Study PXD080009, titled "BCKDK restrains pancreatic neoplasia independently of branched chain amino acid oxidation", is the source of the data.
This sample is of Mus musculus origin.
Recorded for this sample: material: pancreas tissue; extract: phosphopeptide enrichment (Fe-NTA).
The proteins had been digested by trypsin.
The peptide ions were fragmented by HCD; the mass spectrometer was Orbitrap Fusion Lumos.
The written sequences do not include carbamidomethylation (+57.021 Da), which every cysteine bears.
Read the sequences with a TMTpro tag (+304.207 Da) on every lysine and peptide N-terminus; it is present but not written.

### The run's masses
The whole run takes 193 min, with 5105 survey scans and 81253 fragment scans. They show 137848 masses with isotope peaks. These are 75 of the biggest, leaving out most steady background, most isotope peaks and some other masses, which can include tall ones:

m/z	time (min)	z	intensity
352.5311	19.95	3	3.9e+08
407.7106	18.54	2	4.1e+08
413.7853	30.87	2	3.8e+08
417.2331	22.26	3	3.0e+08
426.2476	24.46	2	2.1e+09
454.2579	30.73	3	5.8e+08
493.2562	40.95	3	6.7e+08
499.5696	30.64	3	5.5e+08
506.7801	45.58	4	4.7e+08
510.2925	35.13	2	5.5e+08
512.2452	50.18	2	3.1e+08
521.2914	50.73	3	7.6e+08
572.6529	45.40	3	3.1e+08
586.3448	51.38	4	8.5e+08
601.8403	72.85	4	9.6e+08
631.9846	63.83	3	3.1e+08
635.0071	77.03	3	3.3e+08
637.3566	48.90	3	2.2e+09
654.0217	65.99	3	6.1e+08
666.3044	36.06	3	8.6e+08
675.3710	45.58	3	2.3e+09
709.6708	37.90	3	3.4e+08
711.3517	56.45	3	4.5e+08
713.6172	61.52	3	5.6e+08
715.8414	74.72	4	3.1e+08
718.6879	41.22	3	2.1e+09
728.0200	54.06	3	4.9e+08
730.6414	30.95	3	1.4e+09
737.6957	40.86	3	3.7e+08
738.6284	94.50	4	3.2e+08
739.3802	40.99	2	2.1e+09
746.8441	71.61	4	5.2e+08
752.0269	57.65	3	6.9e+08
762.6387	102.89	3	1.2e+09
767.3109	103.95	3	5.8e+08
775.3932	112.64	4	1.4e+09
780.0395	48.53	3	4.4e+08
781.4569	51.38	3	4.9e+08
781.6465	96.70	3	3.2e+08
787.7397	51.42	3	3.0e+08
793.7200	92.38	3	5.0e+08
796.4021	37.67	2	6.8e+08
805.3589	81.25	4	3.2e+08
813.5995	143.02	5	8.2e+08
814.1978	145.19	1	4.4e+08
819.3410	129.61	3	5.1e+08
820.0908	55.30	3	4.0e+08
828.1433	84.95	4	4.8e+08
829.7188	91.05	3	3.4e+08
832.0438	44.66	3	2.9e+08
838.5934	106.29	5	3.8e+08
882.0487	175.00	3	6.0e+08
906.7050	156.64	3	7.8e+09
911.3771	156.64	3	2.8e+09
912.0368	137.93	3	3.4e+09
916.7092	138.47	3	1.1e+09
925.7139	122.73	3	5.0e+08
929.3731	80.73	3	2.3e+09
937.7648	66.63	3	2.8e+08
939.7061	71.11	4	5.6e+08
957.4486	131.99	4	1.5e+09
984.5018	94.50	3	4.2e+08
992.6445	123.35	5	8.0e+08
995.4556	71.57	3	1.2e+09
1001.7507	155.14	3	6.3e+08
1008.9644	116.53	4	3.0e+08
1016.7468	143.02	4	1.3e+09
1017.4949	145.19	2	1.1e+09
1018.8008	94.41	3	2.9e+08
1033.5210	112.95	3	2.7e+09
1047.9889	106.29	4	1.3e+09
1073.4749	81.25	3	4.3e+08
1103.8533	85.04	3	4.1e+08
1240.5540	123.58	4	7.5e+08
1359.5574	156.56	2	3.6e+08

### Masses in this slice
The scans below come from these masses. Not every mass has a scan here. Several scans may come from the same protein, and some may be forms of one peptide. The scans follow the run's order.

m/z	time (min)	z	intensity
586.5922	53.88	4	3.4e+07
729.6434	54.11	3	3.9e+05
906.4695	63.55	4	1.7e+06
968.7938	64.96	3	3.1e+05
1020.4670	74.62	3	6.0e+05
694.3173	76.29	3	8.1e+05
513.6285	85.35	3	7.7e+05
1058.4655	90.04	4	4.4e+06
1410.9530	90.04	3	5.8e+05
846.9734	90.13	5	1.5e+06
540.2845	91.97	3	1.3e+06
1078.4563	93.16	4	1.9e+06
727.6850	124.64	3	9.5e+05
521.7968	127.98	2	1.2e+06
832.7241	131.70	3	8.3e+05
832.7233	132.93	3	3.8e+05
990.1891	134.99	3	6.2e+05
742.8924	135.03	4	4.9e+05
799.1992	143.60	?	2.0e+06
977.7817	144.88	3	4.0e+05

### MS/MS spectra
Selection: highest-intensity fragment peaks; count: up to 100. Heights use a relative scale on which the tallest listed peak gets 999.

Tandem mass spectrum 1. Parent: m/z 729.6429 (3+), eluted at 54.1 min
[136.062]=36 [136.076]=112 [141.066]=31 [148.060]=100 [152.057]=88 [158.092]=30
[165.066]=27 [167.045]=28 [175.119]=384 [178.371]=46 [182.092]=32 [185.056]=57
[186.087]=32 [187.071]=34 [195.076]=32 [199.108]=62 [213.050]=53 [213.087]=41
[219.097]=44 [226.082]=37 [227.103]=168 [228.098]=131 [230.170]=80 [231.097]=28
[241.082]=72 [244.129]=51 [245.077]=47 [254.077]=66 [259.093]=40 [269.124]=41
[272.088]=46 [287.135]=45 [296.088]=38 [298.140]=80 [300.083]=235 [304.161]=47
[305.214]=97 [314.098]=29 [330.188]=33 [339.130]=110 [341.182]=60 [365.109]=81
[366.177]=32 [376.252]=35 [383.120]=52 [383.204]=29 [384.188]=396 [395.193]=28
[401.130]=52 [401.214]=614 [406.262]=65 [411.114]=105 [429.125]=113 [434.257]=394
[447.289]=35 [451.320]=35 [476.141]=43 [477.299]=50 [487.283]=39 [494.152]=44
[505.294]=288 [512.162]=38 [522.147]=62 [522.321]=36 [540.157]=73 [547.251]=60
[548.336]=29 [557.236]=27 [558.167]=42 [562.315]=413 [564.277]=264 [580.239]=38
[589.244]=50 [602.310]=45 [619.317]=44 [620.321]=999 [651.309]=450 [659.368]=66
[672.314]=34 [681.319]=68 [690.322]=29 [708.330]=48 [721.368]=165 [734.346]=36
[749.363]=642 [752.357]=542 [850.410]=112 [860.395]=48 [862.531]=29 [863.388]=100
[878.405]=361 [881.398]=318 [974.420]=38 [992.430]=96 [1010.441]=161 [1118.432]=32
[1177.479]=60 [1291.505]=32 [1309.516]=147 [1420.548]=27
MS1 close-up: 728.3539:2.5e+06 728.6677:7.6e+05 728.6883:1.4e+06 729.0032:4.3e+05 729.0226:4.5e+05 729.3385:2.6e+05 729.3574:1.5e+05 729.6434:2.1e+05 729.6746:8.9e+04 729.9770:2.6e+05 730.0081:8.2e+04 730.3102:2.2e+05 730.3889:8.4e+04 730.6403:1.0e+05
Candidate: EADEEDS[Dehydrated]DEETSYPER
Certainty: 75%
Close rivals: EADEED[Dehydrated]SDEETSYPER, 5%; EADEEDSD[Dehydrated]EETSYPER, 5%
The peaks do not settle the modification site.
From: Mitochondrial transcription rescue factor 1 (Mtres1, Q9CQF4)
Fragment ions, taking the likeliest candidate: [(175.12, "y1"), (304.16, "y2"), (401.21, "y3"), (564.28, "y4"), (651.31, "y5"), (752.36, "y6"), (881.40, "y7"), (1010.44, "y8"), (1309.52, "y11"), (434.26, "b1"), (505.29, "b2"), (620.32, "b3"), (749.36, "b4"), (878.41, "b5"), (1177.48, "b8"), (158.09, "y1-NH3"), (287.14, "y2-NH3"), (383.20, "y3-H2O"), (384.19, "y3-NH3"), (547.25, "y4-NH3"), (734.35, "y6-H2O"), (863.39, "y7-H2O"), (992.43, "y8-H2O"), (1291.51, "y11-H2O"), (1420.55, "y12-H2O"), (487.28, "b2-H2O"), (602.31, "b3-H2O"), (860.40, "b5-H2O"), (406.26, "a1"), (477.30, "a2"), (721.37, "a4"), (850.41, "a5"), (167.05, "DS[Dehydrated]-H2O internal"), (185.06, "DS[Dehydrated] internal"), (187.07, "AD internal"), (199.11, "PE-CO internal"), (213.09, "ET-H2O internal"), (227.10, "PE internal"), (231.10, "ET internal"), (241.08, "EE-H2O internal"), (245.08, "DE internal"), (259.09, "EE internal"), (296.09, "EDS[Dehydrated]-H2O internal"), (300.08, "DS[Dehydrated]D internal"), (314.10, "EDS[Dehydrated] internal"), (429.13, "EDS[Dehydrated]D internal"), (136.08, "imm Y"), (305.21, "whole tag")]

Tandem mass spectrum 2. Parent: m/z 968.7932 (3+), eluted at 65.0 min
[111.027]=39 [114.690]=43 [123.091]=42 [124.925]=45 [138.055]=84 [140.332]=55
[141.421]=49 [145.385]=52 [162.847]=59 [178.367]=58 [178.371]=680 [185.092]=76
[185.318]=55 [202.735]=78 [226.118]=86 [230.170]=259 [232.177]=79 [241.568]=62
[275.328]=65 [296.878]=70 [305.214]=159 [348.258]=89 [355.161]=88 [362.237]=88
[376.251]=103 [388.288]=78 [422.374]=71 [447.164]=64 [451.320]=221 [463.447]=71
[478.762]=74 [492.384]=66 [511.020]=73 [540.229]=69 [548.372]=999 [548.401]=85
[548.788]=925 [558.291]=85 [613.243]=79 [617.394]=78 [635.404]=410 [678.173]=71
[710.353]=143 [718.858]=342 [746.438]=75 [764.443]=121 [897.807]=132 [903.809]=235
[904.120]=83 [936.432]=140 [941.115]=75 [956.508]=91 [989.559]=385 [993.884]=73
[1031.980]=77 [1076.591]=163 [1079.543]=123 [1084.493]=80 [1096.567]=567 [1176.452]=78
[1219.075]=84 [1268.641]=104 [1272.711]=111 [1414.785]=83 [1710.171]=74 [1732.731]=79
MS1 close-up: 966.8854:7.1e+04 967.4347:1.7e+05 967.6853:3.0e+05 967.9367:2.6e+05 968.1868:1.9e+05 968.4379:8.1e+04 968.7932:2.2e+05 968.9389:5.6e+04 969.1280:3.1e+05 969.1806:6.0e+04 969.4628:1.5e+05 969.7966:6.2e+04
Candidate: ASSSYRGT[Phospho]PSSS[Phospho]PVSPQESPK
Certainty: 70%
Close rivals: ASSSYRGT[Phospho]PSS[Phospho]SPVSPQESPK, 15%; ASSSYRGT[Phospho]PS[Phospho]SSPVSPQESPK, 15%
The peaks do not settle the modification site.
From: Sorbin and SH3 domain-containing protein 1 (Sorbs1, Q62417)
Fragment ions, taking the likeliest candidate: [(451.32, "y1"), (548.37, "y2"), (635.40, "y3"), (764.44, "y4"), (989.56, "y6"), (1076.59, "y7"), (1272.71, "y9"), (376.25, "b1"), (956.51, "b6"), (478.76, "b6++"), (617.39, "y3-H2O"), (746.44, "y4-H2O"), (1096.57, "b8-H3PO4"), (548.79, "b8-H3PO4++"), (348.26, "a1"), (185.09, "PS internal"), (226.12, "PQ internal"), (355.16, "PQE internal"), (305.21, "whole tag")]

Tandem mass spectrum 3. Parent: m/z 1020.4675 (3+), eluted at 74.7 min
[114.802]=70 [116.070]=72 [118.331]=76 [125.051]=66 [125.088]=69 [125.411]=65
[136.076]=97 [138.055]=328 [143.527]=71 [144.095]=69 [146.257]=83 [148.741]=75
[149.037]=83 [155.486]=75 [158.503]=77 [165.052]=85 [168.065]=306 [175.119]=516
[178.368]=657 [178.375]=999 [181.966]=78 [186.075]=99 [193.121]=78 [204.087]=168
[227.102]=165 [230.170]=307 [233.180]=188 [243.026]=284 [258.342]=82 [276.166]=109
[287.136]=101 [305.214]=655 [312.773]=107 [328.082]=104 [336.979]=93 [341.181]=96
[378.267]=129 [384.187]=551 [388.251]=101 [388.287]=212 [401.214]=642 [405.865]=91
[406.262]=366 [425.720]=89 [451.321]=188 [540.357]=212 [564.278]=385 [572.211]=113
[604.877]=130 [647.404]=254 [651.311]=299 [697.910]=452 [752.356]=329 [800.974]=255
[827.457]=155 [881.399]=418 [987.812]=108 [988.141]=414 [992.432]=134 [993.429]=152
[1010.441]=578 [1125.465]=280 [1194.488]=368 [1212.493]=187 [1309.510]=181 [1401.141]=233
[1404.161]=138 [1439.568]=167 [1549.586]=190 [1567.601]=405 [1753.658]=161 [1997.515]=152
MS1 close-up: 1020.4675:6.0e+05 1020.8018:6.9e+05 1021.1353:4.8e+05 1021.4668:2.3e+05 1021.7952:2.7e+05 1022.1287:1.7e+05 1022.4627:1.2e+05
Candidate: TLQKEADEEDS[Phospho]DEETSYPER
Certainty: 99%
From: Mitochondrial transcription rescue factor 1 (Mtres1, Q9CQF4)
Fragment ions: [(175.12, "y1"), (401.21, "y3"), (564.28, "y4"), (651.31, "y5"), (752.36, "y6"), (881.40, "y7"), (1010.44, "y8"), (1125.47, "y9"), (406.26, "b1"), (647.40, "b3"), (540.36, "b4++"), (604.88, "b5++"), (697.91, "b7++"), (287.14, "y2-NH3"), (384.19, "y3-NH3"), (992.43, "y8-H2O"), (1194.49, "y10-H3PO4"), (1309.51, "y11-H3PO4"), (1567.60, "y13-H3PO4"), (1753.66, "y15-H3PO4"), (378.27, "a1"), (987.81, "precursor-H3PO4+++"), (227.10, "PE internal"), (136.08, "imm Y"), (305.21, "whole tag"), (993.43, "y8-H2O 13C")]

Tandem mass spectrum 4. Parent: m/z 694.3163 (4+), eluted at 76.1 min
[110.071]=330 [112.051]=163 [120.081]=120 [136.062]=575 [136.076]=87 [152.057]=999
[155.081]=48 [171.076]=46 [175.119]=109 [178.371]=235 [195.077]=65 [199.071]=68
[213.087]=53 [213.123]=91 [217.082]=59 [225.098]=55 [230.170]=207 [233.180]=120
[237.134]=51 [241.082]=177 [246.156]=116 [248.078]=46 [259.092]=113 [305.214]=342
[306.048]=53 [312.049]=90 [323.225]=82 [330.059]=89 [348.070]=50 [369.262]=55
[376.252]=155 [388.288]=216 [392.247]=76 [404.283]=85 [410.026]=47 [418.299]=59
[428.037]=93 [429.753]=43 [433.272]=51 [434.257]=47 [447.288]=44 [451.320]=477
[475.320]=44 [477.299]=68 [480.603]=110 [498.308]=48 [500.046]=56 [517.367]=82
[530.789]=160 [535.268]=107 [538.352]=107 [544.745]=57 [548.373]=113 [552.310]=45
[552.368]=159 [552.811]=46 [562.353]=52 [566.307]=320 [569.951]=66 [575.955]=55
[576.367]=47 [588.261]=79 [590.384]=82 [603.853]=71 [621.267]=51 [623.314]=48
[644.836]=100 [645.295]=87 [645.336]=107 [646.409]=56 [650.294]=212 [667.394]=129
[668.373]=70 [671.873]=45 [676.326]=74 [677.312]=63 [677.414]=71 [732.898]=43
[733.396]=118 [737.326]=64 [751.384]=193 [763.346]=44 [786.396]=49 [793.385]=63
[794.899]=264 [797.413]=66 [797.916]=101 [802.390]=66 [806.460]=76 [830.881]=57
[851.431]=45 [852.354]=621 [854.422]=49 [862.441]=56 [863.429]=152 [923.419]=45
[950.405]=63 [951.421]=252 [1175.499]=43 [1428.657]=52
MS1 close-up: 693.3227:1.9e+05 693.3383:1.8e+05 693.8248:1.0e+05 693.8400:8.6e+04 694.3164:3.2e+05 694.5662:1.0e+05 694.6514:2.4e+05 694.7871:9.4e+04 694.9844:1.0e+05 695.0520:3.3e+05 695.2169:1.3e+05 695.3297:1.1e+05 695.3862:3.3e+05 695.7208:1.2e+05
Candidate: DDDSDVHSPRYS[Phospho]FSDDTK
Certainty: 80%
Close rivals: DDDSDVHSPRYSFS[Phospho]DDTK, 20%
The peaks do not settle the modification site.
From: Sorbin and SH3 domain-containing protein 1 (Sorbs1, Q62417)
Fragment ions, taking the likeliest candidate: [(451.32, "y1"), (552.37, "y2"), (667.39, "y3"), (535.27, "b2"), (650.29, "b3"), (737.33, "b4"), (852.35, "b5"), (951.42, "b6"), (544.75, "b7++"), (588.26, "b8++"), (1428.66, "b10"), (751.38, "y10-H3PO4++"), (794.90, "y11-H3PO4++"), (863.43, "y12-H3PO4++"), (830.88, "b12-H3PO4++"), (392.25, "a1"), (110.07, "imm H"), (120.08, "imm F"), (136.08, "imm Y"), (305.21, "whole tag")]

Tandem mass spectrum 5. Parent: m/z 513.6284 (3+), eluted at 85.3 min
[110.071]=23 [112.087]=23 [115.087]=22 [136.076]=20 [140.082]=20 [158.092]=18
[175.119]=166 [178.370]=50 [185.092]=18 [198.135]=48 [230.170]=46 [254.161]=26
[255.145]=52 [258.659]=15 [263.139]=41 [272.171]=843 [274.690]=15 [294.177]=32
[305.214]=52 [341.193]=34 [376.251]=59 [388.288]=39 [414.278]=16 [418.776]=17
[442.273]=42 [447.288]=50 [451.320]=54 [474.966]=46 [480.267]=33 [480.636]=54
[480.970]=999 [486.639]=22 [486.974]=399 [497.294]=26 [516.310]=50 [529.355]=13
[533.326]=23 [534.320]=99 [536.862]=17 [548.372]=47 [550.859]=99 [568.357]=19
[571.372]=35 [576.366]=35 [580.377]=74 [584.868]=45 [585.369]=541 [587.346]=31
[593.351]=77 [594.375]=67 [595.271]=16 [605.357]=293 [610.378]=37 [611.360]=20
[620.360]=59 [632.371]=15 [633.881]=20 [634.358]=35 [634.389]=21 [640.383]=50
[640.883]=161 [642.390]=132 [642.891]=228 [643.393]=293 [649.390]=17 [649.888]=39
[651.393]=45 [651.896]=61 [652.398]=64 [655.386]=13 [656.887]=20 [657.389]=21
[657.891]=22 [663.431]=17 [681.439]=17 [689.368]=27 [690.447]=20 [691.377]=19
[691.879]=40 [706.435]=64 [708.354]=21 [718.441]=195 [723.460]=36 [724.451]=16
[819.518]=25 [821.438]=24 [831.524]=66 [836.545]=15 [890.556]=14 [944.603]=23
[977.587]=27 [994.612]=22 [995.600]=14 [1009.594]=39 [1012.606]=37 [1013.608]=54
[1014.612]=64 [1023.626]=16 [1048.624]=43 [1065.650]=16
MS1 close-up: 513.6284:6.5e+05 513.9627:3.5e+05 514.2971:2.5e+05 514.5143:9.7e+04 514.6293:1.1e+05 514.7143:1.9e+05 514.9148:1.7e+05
Candidate: AASALLLRS[Phospho]PR
Certainty: 99%
From: Iron-sulfur cluster assembly enzyme ISCU (Iscu, Q9D7P6)
Fragment ions: [(175.12, "y1"), (272.17, "y2"), (595.27, "y4"), (708.35, "y5"), (821.44, "y6"), (376.25, "b1"), (447.29, "b2"), (534.32, "b3"), (605.36, "b4"), (718.44, "b5"), (831.52, "b6"), (944.60, "b7"), (550.86, "b8++"), (634.36, "b9++"), (158.09, "y1-NH3"), (254.16, "y2-H2O"), (255.15, "y2-NH3"), (341.19, "y3-H3PO4"), (497.29, "y4-H3PO4"), (610.38, "y5-H3PO4"), (723.46, "y6-H3PO4"), (836.55, "y7-H3PO4"), (418.78, "y7-H3PO4++"), (994.61, "y9-H3PO4"), (1065.65, "y10-H3PO4"), (533.33, "y10-H3PO4++"), (516.31, "b3-H2O"), (587.35, "b4-H2O"), (585.37, "b9-H3PO4++"), (690.45, "a5"), (480.97, "precursor-H3PO4+++"), (112.09, "imm R-NH3"), (305.21, "whole tag")]

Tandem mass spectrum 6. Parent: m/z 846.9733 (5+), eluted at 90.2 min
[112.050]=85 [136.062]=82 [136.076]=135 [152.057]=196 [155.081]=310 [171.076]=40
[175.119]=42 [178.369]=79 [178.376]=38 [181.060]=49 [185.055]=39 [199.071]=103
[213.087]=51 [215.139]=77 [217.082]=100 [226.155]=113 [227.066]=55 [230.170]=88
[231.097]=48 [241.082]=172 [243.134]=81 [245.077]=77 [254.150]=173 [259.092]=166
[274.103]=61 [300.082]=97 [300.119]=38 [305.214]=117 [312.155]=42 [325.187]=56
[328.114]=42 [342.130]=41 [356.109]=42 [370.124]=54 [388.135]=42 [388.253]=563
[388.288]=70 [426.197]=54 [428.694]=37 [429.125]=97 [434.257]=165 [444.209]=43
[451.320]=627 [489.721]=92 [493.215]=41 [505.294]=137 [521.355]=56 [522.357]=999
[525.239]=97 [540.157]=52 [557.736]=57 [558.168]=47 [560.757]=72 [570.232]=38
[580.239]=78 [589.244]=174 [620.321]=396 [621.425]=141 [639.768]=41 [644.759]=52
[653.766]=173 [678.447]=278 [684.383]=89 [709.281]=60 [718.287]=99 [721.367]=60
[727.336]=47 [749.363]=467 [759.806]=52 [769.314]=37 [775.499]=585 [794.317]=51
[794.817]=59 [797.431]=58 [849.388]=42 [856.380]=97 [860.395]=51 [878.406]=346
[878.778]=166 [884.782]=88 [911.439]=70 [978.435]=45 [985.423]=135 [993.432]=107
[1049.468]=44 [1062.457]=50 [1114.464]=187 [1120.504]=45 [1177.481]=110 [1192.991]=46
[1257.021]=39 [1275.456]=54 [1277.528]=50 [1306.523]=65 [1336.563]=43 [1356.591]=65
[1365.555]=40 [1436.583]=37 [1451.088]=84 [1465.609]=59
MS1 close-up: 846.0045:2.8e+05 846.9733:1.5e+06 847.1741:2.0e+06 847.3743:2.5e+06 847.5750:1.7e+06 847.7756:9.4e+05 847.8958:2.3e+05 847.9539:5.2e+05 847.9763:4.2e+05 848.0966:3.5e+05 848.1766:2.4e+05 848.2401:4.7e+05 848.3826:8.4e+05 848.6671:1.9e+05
Candidate: EADEEDS[Phospho]DEETSYPERSEQEEELESEPGVAK
Certainty: 99%
From: Mitochondrial transcription rescue factor 1 (Mtres1, Q9CQF4)
Fragment ions: [(451.32, "y1"), (522.36, "y2"), (621.43, "y3"), (678.45, "y4"), (775.50, "y5"), (388.25, "y5++"), (434.26, "b1"), (505.29, "b2"), (620.32, "b3"), (749.36, "b4"), (878.41, "b5"), (993.43, "b6"), (1275.46, "b8"), (860.40, "b5-H2O"), (1062.46, "b7-H3PO4"), (1306.52, "b9-H3PO4"), (1192.99, "b18-H3PO4++"), (1257.02, "b19-H3PO4++"), (721.37, "a4"), (155.08, "PG internal"), (199.07, "SE-H2O internal"), (213.09, "ET-H2O internal"), (215.14, "EL-CO internal"), (217.08, "SE internal"), (227.07, "DE-H2O internal"), (231.10, "ET internal"), (241.08, "EE-H2O internal"), (243.13, "EL internal"), (245.08, "DE internal"), (254.15, "PGV internal"), (259.09, "EE internal"), (325.19, "PGVA internal"), (370.12, "EEE-H2O internal"), (388.14, "EEE internal"), (727.34, "PERSEQ internal"), (136.08, "imm Y"), (305.21, "whole tag")]

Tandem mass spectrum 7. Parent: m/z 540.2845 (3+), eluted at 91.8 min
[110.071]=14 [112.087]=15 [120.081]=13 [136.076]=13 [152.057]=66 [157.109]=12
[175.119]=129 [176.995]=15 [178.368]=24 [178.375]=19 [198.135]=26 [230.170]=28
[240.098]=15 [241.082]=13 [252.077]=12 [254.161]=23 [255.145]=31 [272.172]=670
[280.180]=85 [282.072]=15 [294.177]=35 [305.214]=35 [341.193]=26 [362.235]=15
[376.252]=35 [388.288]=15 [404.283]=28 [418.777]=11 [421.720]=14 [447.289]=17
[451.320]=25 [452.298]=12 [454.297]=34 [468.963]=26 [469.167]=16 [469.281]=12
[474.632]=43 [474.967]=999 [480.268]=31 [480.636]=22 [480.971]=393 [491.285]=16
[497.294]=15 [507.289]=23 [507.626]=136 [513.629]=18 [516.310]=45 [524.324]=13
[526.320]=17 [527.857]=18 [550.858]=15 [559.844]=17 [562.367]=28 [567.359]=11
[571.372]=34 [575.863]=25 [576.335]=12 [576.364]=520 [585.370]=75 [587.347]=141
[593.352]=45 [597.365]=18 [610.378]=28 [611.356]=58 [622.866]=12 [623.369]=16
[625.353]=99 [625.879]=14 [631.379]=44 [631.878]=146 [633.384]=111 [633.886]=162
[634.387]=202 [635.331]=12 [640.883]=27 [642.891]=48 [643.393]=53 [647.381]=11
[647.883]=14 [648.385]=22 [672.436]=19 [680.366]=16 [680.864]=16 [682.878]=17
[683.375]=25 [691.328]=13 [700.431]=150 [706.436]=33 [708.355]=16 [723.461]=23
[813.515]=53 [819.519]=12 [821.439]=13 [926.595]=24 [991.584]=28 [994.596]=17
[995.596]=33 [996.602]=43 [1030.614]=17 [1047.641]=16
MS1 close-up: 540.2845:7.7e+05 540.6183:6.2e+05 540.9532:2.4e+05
Relative to scan 5, this peptide measures about 79.97 Da heavier. Shared peaks include that scan's b1, b2, y1, y2, y5 and y6.
Candidate: AAS[Phospho]ALLLRS[Phospho]PR
Certainty: 99%
From: Iron-sulfur cluster assembly enzyme ISCU (Iscu, Q9D7P6)
Fragment ions: [(175.12, "y1"), (272.17, "y2"), (708.36, "y5"), (821.44, "y6"), (376.25, "b1"), (447.29, "b2"), (157.11, "y1-H2O"), (254.16, "y2-H2O"), (255.15, "y2-NH3"), (341.19, "y3-H3PO4"), (497.29, "y4-H3PO4"), (610.38, "y5-H3PO4"), (691.33, "y5-NH3"), (723.46, "y6-H3PO4"), (362.24, "y6-H3PO4++"), (418.78, "y7-H3PO4++"), (454.30, "y8-H3PO4++"), (516.31, "b3-H3PO4"), (587.35, "b4-H3PO4"), (700.43, "b5-H3PO4"), (813.52, "b6-H3PO4"), (926.60, "b7-H3PO4"), (625.35, "b9-H3PO4++"), (507.63, "precursor-H3PO4+++"), (112.09, "imm R-NH3"), (305.21, "whole tag")]

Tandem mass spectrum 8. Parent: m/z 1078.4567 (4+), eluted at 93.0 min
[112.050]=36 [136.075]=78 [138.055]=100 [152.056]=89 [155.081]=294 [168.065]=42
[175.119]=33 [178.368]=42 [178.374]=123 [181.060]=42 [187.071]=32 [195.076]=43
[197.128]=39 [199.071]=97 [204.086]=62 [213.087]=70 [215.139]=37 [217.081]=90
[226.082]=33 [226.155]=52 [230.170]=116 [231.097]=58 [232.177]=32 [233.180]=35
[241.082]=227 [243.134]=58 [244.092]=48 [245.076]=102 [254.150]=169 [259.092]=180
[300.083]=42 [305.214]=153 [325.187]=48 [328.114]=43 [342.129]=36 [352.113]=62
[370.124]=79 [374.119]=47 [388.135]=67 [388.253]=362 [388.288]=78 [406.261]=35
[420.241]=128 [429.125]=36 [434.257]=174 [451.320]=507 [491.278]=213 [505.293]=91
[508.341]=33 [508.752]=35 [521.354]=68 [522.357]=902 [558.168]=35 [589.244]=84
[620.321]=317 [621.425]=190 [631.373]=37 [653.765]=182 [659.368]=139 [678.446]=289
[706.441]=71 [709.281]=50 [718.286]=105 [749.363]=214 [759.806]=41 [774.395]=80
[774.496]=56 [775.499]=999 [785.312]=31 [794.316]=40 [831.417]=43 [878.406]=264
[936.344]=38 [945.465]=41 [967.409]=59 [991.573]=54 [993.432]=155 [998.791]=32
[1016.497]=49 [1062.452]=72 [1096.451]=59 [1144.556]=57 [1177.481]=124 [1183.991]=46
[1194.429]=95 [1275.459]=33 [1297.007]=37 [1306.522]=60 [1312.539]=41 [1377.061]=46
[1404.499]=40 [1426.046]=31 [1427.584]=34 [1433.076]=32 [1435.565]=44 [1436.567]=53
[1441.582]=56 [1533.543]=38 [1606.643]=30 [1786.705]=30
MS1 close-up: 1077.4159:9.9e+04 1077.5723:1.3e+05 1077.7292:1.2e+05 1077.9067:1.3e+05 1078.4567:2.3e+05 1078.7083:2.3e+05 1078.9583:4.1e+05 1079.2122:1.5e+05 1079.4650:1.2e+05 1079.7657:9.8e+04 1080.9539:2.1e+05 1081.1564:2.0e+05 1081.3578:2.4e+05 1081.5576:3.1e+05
Against scan 6, this peptide measures about 79.97 Da heavier. Recurring here: that scan's b6, b8, y1, y2, y3, y4, y5 and y5++.
Candidate: EADEEDS[Phospho]DEETSYPERS[Phospho]EQEEELESEPGVAK
Certainty: 55%
Close rivals: EADEEDS[Phospho]DEETS[Phospho]YPERSEQEEELESEPGVAK, 20%; EADEEDS[Phospho]DEETSY[Phospho]PERSEQEEELESEPGVAK, 15%; EADEEDS[Phospho]DEET[Phospho]SYPERSEQEEELESEPGVAK, 10%
The peaks do not settle the modification site.
From: Mitochondrial transcription rescue factor 1 (Mtres1, Q9CQF4)
Fragment ions, taking the likeliest candidate: [(451.32, "y1"), (522.36, "y2"), (621.43, "y3"), (678.45, "y4"), (775.50, "y5"), (388.25, "y5++"), (991.57, "y7"), (434.26, "b1"), (505.29, "b2"), (620.32, "b3"), (749.36, "b4"), (878.41, "b5"), (993.43, "b6"), (1275.46, "b8"), (1404.50, "b9"), (1533.54, "b10"), (1062.45, "b7-H3PO4"), (1177.48, "b8-H3PO4"), (1306.52, "b9-H3PO4"), (1435.57, "b10-H3PO4"), (1786.71, "b13-H3PO4"), (1297.01, "b19-H3PO4++"), (1426.05, "b21-H3PO4++"), (406.26, "a1"), (155.08, "PG internal"), (187.07, "AD internal"), (199.07, "ES-H2O internal"), (213.09, "ET-H2O internal"), (215.14, "EL-CO internal"), (217.08, "ES internal"), (231.10, "ET internal"), (241.08, "EE-H2O internal"), (243.13, "EL internal"), (245.08, "DE internal"), (254.15, "PGV internal"), (259.09, "EE internal"), (325.19, "PGVA internal"), (370.12, "EEE-H2O internal"), (374.12, "DEE internal"), (388.14, "EEE internal"), (136.08, "imm Y"), (305.21, "whole tag"), (1436.57, "b10-H3PO4 13C")]

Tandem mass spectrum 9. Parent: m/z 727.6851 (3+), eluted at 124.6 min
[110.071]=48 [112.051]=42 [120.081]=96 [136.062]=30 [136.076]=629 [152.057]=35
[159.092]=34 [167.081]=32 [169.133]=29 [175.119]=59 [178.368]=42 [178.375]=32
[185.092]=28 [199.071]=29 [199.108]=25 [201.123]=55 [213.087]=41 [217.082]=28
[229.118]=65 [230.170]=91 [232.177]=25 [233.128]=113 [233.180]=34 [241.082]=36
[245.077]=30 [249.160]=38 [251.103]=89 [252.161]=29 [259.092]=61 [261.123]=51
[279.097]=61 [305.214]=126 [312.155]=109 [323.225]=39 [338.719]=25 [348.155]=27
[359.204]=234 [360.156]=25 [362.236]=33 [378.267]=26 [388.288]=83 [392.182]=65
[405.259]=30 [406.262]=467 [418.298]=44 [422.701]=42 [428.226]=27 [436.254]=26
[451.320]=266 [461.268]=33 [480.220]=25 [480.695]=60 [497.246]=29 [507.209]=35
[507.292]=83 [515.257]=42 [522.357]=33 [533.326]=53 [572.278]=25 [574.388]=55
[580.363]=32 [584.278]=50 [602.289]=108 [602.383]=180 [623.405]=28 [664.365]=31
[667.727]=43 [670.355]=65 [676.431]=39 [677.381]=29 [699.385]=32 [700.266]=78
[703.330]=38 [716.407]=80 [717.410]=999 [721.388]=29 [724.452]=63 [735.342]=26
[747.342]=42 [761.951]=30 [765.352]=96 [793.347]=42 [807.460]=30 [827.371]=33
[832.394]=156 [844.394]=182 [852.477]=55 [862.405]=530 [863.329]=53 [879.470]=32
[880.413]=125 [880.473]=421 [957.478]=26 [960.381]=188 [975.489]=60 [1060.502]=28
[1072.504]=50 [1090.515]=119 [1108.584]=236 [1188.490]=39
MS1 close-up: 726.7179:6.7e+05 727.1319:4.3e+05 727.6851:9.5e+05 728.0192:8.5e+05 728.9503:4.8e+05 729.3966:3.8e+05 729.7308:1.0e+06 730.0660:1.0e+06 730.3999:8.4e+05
Candidate: TPVDYIDLPYSSS[Phospho]PSR
Certainty: 90%
Close rivals: TPVDYIDLPYSS[Phospho]SPSR, 5%
The peaks do not settle the modification site.
From: Sorbin and SH3 domain-containing protein 1 (Sorbs1, Q62417)
Fragment ions, taking the likeliest candidate: [(175.12, "y1"), (359.20, "y3"), (700.27, "y6"), (863.33, "y7"), (960.38, "y8"), (480.70, "y8++"), (1188.49, "y10"), (406.26, "b1"), (602.38, "b3"), (717.41, "b4"), (880.47, "b5"), (1108.58, "b7"), (428.23, "y4-H3PO4"), (515.26, "y5-H3PO4"), (602.29, "y6-H3PO4"), (765.35, "y7-H3PO4"), (862.41, "y8-H3PO4"), (975.49, "y9-H3PO4"), (1090.52, "y10-H3PO4"), (378.27, "a1"), (574.39, "a3"), (852.48, "a5"), (167.08, "PS-H2O internal"), (185.09, "PS internal"), (201.12, "ID-CO internal"), (229.12, "ID internal"), (233.13, "PY-CO internal"), (251.10, "YS internal"), (261.12, "PY internal"), (279.10, "DY internal"), (312.16, "PVD internal"), (348.16, "PYS internal"), (392.18, "DYI internal"), (507.21, "DYID internal"), (703.33, "PVDYID internal"), (136.08, "imm Y"), (305.21, "whole tag")]

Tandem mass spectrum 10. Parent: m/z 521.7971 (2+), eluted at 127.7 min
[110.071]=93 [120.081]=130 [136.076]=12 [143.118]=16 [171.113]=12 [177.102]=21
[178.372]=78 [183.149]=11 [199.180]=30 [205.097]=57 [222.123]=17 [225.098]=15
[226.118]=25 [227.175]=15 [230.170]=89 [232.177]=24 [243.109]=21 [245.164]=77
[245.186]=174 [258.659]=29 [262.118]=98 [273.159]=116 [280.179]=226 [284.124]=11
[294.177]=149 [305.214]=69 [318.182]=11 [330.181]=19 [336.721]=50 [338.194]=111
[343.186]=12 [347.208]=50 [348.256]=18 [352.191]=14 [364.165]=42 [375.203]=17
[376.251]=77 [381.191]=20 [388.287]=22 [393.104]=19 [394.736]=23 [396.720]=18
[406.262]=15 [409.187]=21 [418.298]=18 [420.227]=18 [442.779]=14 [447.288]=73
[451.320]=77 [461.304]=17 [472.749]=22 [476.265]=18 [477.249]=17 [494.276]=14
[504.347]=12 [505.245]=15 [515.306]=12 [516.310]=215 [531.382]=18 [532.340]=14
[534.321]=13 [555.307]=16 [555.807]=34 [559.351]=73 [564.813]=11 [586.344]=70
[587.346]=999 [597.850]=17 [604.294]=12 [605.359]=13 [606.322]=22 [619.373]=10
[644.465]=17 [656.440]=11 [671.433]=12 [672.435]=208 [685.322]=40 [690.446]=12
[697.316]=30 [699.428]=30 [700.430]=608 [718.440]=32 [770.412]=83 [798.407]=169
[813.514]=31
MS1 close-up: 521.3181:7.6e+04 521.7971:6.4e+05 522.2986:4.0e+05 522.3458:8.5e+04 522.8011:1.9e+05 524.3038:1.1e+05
Compared with scan 7, this peptide measures about 576.25 Da lighter. Recurring here: that scan's b1 and b2. Shifted by that mass: scan 7's y6 to 245.19 (y2 here).
Candidate: AAS[Phospho]ALLL
Certainty: 99%
From: Iron-sulfur cluster assembly enzyme ISCU (Iscu, Q9D7P6)
Fragment ions: [(245.19, "y2"), (376.25, "b1"), (447.29, "b2"), (685.32, "b4"), (798.41, "b5"), (227.18, "y2-H2O"), (516.31, "b3-H3PO4"), (587.35, "b4-H3PO4"), (700.43, "b5-H3PO4"), (813.51, "b6-H3PO4"), (348.26, "a1"), (770.41, "a5"), (305.21, "whole tag")]

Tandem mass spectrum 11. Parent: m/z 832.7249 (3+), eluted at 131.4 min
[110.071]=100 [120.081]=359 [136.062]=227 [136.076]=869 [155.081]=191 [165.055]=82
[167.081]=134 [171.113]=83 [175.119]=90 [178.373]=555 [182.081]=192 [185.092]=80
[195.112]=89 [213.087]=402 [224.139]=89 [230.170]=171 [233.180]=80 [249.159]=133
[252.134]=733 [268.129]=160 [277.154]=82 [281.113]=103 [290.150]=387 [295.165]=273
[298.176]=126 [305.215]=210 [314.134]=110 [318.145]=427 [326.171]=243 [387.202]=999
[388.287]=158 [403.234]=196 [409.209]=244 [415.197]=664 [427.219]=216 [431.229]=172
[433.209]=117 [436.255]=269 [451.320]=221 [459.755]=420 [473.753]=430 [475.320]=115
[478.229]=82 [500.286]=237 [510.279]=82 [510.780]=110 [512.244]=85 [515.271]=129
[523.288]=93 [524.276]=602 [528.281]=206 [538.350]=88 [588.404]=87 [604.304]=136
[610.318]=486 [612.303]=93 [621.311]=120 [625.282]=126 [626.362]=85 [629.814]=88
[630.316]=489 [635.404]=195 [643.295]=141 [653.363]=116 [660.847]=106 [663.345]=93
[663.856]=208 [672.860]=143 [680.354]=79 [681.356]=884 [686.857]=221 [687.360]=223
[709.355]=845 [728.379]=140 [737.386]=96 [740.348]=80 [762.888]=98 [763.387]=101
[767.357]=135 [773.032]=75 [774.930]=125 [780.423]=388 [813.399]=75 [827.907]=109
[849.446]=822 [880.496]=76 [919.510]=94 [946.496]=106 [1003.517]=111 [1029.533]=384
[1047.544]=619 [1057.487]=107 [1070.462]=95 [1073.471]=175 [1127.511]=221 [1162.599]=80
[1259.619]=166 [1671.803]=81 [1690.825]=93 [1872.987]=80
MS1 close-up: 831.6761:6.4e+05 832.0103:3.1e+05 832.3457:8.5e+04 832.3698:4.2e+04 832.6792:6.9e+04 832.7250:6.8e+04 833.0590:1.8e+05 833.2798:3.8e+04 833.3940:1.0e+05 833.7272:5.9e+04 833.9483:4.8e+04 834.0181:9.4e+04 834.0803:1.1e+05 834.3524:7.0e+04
Candidate: MSSAVS[Phospho]PTPDITSEPPGYIY
Certainty: 99%
From: a variant or close relative of Sorbin and SH3 domain-containing protein 1 (Sorbs1, Q62417)
Fragment ions: [(182.08, "y1"), (295.17, "y2"), (612.30, "y5"), (709.36, "y6"), (436.26, "b1"), (523.29, "b2"), (610.32, "b3"), (681.36, "b4"), (780.42, "b5"), (277.15, "y2-H2O"), (663.35, "b4-H2O"), (849.45, "b6-H3PO4"), (946.50, "b7-H3PO4"), (1047.54, "b8-H3PO4"), (1127.51, "b8-H2O"), (1259.62, "b10-H3PO4"), (653.36, "a4"), (252.13, "PPG internal"), (314.13, "TPD internal"), (318.15, "PGY internal"), (326.17, "PDI internal"), (415.20, "PPGY internal"), (427.22, "TPDI internal"), (431.23, "PGYI internal"), (528.28, "PPGYI internal"), (643.30, "PDITSE internal"), (136.08, "imm Y"), (305.22, "whole tag")]

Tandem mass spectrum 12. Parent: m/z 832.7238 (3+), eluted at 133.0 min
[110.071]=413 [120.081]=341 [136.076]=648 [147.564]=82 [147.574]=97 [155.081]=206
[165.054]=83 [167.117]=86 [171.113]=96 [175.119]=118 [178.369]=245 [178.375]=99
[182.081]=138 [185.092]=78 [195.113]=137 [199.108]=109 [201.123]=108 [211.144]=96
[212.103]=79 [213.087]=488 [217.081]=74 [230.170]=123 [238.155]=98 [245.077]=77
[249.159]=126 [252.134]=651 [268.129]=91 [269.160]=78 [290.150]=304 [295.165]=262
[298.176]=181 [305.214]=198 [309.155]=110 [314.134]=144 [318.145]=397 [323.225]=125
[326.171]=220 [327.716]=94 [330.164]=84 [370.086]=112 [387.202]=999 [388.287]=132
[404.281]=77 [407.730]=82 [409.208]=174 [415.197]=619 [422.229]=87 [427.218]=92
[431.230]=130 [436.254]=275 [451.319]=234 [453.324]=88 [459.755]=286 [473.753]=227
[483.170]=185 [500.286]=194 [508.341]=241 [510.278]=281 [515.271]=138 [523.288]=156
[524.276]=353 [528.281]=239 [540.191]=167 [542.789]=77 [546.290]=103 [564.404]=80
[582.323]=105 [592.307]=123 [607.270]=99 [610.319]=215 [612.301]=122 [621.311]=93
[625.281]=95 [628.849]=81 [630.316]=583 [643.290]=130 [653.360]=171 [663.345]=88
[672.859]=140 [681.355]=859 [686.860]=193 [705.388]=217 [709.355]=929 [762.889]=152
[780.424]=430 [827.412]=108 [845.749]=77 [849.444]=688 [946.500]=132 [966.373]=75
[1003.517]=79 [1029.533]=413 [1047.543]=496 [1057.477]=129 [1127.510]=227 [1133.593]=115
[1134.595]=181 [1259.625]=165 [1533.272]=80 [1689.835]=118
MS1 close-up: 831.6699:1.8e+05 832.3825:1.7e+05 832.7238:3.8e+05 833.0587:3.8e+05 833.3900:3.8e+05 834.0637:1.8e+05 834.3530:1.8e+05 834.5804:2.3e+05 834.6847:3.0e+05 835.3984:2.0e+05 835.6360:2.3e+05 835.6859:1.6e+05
The same precursor as scan 11, but 2 min later. Shared peaks include scan 11's b2, b3, b4, b5, y1, y2, y5 and y6.
Candidate: MSSAVS[Phospho]PTPDITSEPPGYIY
Certainty: 98%
From: a variant or close relative of Sorbin and SH3 domain-containing protein 1 (Sorbs1, Q62417)
Fragment ions: [(182.08, "y1"), (295.17, "y2"), (612.30, "y5"), (709.36, "y6"), (436.25, "b1"), (523.29, "b2"), (610.32, "b3"), (681.36, "b4"), (780.42, "b5"), (592.31, "b3-H2O"), (663.35, "b4-H2O"), (849.44, "b6-H3PO4"), (946.50, "b7-H3PO4"), (1047.54, "b8-H3PO4"), (1127.51, "b8-H2O"), (1259.63, "b10-H3PO4"), (1689.84, "b14-H3PO4"), (582.32, "a3"), (653.36, "a4"), (252.13, "PPG internal"), (314.13, "TPD internal"), (318.15, "PGY internal"), (326.17, "PDI internal"), (330.16, "DIT internal"), (415.20, "PPGY internal"), (427.22, "TPDI internal"), (431.23, "PGYI internal"), (528.28, "PPGYI internal"), (643.29, "PDITSE internal"), (136.08, "imm Y"), (305.21, "whole tag")]

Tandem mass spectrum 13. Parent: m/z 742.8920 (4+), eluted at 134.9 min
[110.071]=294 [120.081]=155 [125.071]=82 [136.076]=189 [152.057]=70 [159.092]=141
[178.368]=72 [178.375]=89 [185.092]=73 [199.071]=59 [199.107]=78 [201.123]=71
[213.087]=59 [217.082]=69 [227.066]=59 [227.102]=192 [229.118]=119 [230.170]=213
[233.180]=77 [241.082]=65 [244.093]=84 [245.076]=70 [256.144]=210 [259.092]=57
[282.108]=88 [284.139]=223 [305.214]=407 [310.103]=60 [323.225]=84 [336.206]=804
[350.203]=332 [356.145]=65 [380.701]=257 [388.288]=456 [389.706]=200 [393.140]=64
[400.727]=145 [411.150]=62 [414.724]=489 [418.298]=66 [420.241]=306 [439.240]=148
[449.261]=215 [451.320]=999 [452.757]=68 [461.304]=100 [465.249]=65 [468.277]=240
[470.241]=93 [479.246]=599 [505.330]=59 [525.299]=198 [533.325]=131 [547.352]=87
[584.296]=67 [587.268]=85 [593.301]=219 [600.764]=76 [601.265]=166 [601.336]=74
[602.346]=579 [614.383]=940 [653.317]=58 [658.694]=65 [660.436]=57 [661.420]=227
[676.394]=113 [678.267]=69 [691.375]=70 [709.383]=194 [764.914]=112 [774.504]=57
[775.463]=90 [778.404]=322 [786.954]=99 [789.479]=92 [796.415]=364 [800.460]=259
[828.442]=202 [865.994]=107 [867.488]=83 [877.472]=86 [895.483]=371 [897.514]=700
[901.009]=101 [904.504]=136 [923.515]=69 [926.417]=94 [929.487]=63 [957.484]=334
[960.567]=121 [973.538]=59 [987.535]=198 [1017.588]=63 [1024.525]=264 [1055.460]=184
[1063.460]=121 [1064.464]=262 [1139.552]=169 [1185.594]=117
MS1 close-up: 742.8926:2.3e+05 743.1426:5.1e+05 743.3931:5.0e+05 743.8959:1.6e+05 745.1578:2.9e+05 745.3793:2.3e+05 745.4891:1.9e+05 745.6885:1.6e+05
Candidate: DIS[Phospho]PEEIDLKNEPWYK
Certainty: 99%
From: Sorbin and SH3 domain-containing protein 1 (Sorbs1, Q62417)
Fragment ions: [(451.32, "y1"), (614.38, "y2"), (800.46, "y3"), (897.51, "y4"), (449.26, "y4++"), (786.95, "y7++"), (901.01, "y9++"), (420.24, "b1"), (533.33, "b2"), (926.42, "b5"), (1055.46, "b6"), (602.35, "b3-H3PO4"), (828.44, "b5-H3PO4"), (957.48, "b6-H3PO4"), (1185.59, "b8-H3PO4"), (865.99, "b10-H3PO4++"), (987.54, "b12-H3PO4++"), (505.33, "a2"), (356.15, "PEE internal"), (660.44, "LKN internal"), (661.42, "DLK internal"), (676.39, "KNE internal"), (774.50, "IDLK internal"), (775.46, "DLKN internal"), (789.48, "LKNE internal"), (136.08, "imm Y"), (159.09, "imm W"), (305.21, "whole tag")]

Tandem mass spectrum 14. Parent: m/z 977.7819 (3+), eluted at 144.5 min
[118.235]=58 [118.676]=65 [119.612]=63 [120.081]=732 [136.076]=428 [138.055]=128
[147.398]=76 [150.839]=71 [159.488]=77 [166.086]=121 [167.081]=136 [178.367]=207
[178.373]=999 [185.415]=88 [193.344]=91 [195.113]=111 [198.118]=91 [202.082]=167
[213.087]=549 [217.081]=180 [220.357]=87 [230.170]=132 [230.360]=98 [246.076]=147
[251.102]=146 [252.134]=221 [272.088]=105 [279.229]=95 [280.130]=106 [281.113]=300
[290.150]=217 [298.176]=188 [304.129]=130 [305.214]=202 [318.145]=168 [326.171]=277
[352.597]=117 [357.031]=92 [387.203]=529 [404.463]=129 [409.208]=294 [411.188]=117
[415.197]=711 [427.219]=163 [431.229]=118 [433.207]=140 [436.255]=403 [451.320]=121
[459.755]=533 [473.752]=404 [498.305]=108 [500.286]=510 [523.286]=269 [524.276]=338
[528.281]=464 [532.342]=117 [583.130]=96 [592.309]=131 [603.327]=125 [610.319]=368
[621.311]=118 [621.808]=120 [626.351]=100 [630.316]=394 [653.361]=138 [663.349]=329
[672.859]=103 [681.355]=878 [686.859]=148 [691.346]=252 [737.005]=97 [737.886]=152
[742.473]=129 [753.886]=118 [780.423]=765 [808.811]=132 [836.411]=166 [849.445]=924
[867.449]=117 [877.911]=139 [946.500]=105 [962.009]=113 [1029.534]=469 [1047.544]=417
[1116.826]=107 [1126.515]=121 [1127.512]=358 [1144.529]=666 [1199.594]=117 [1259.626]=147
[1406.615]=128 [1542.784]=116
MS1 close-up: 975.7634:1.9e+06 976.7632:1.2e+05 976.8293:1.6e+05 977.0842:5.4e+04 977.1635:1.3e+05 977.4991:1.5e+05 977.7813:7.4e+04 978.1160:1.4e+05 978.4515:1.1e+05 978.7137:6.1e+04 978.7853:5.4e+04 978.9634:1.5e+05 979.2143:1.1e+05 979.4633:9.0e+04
Relative to scan 11, this peptide measures about 435.17 Da heavier. The peaks in common include scan 11's b1, b2, b3, b4 and b5. Moved by the same mass: that scan's y6 to 1144.53 (y10 here).
Candidate: MSSAVS[Phospho]PTPDITSEPPGYIYSSNF
Certainty: 98%
From: a variant or close relative of Sorbin and SH3 domain-containing protein 1 (Sorbs1, Q62417)
Fragment ions: [(166.09, "y1"), (280.13, "y2"), (1144.53, "y10"), (436.26, "b1"), (523.29, "b2"), (610.32, "b3"), (681.36, "b4"), (780.42, "b5"), (1126.52, "y10-H2O"), (592.31, "b3-H2O"), (663.35, "b4-H2O"), (849.45, "b6-H3PO4"), (946.50, "b7-H3PO4"), (1047.54, "b8-H3PO4"), (1127.51, "b8-H2O"), (1259.63, "b10-H3PO4"), (653.36, "a4"), (252.13, "PPG internal"), (318.15, "PGY internal"), (326.17, "PDI internal"), (411.19, "PTPD internal"), (415.20, "PPGY internal"), (427.22, "TPDI internal"), (431.23, "PGYI internal"), (528.28, "PPGYI internal"), (691.35, "PPGYIY internal"), (120.08, "imm F"), (136.08, "imm Y"), (305.21, "whole tag")]

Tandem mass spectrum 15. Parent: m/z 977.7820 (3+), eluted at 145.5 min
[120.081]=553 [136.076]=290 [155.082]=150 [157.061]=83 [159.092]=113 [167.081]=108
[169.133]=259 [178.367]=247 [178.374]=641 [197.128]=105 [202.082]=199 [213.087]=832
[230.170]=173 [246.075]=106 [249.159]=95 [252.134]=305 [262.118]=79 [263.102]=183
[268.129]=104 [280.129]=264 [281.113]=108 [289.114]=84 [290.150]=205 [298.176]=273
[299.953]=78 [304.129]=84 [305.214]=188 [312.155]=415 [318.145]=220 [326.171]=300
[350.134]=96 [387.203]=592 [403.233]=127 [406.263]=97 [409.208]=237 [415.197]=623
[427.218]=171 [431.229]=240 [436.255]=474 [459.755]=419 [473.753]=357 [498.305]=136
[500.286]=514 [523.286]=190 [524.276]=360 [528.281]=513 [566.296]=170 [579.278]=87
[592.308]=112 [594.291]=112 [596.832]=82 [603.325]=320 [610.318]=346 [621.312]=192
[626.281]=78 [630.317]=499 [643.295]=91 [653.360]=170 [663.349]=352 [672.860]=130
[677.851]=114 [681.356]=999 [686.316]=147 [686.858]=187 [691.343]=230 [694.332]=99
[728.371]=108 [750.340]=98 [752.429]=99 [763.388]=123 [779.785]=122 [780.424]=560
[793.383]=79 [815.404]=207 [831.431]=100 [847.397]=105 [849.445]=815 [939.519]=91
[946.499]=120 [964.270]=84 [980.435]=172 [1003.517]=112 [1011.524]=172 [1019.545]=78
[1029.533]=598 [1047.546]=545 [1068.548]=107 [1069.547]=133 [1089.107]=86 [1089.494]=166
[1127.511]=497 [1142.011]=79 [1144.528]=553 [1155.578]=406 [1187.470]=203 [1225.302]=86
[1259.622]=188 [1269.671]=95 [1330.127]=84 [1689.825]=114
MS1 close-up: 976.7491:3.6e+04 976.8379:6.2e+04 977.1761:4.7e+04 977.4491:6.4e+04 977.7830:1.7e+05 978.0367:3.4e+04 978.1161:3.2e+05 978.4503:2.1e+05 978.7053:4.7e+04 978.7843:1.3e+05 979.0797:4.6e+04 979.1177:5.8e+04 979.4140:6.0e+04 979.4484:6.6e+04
The same precursor as scan 14. Recurring here: that scan's b1, b2, b3, b4, b5, y2 and y10.
Candidate: MSSAVS[Phospho]PTPDITSEPPGYIYSSNF
Certainty: 90%
From: a variant or close relative of Sorbin and SH3 domain-containing protein 1 (Sorbs1, Q62417)
Fragment ions: [(280.13, "y2"), (1144.53, "y10"), (436.26, "b1"), (523.29, "b2"), (610.32, "b3"), (681.36, "b4"), (780.42, "b5"), (262.12, "y2-H2O"), (263.10, "y2-NH3"), (350.13, "y3-NH3"), (592.31, "b3-H2O"), (663.35, "b4-H2O"), (849.45, "b6-H3PO4"), (946.50, "b7-H3PO4"), (1047.55, "b8-H3PO4"), (1127.51, "b8-H2O"), (1259.62, "b10-H3PO4"), (1689.83, "b14-H3PO4"), (653.36, "a4"), (752.43, "a5"), (252.13, "PPG internal"), (289.11, "SSN internal"), (318.15, "PGY internal"), (326.17, "PDI internal"), (415.20, "PPGY internal"), (427.22, "TPDI internal"), (431.23, "PGYI internal"), (528.28, "PPGYI internal"), (594.29, "PGYIY internal"), (643.30, "PDITSE internal"), (691.34, "PPGYIY internal"), (120.08, "imm F"), (136.08, "imm Y"), (305.21, "whole tag")]

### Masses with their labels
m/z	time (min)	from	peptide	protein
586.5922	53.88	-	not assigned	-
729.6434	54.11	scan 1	EADEEDS[Dehydrated]DEETSYPER (site uncertain)	Mtres1
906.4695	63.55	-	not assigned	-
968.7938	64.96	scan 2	ASSSYRGT[Phospho]PSSS[Phospho]PVSPQESPK (site uncertain)	Sorbs1
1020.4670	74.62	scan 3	TLQKEADEEDS[Phospho]DEETSYPER	Mtres1
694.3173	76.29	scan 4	DDDSDVHSPRYS[Phospho]FSDDTK (site uncertain)	Sorbs1
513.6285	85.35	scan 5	AASALLLRS[Phospho]PR	Iscu
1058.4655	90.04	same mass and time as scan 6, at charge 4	EADEEDS[Phospho]DEETSYPERSEQEEELESEPGVAK	Mtres1
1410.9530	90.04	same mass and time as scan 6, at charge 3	EADEEDS[Phospho]DEETSYPERSEQEEELESEPGVAK	Mtres1
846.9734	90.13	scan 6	EADEEDS[Phospho]DEETSYPERSEQEEELESEPGVAK	Mtres1
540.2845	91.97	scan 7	AAS[Phospho]ALLLRS[Phospho]PR	Iscu
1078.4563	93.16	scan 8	EADEEDS[Phospho]DEETSYPERS[Phospho]EQEEELESEPGVAK (site uncertain)	Mtres1
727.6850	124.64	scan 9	TPVDYIDLPYSSS[Phospho]PSR (site uncertain)	Sorbs1
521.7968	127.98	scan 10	AAS[Phospho]ALLL	Iscu
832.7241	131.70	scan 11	MSSAVS[Phospho]PTPDITSEPPGYIY	a variant or close relative of Sorbs1
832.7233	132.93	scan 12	MSSAVS[Phospho]PTPDITSEPPGYIY	a variant or close relative of Sorbs1
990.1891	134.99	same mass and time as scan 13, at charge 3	DIS[Phospho]PEEIDLKNEPWYK	Sorbs1
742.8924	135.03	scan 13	DIS[Phospho]PEEIDLKNEPWYK	Sorbs1
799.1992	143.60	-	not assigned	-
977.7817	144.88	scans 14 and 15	MSSAVS[Phospho]PTPDITSEPPGYIYSSNF	a variant or close relative of Sorbs1

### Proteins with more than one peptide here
- Scans 1, 3, 6 and 8: 3 peptides of Mitochondrial transcription rescue factor 1 (Mtres1, Q9CQF4). These scans cover residues 96-130 of its 240 residues.
- Scans 2, 4, 9, 11, 12, 13, 14 and 15: 6 peptides of Sorbin and SH3 domain-containing protein 1 (Sorbs1, Q62417) or of its close relatives.
- Scans 5, 7 and 10: 2 peptides of Iron-sulfur cluster assembly enzyme ISCU (Iscu, Q9D7P6). These scans cover residues 13-23 of its 168 residues.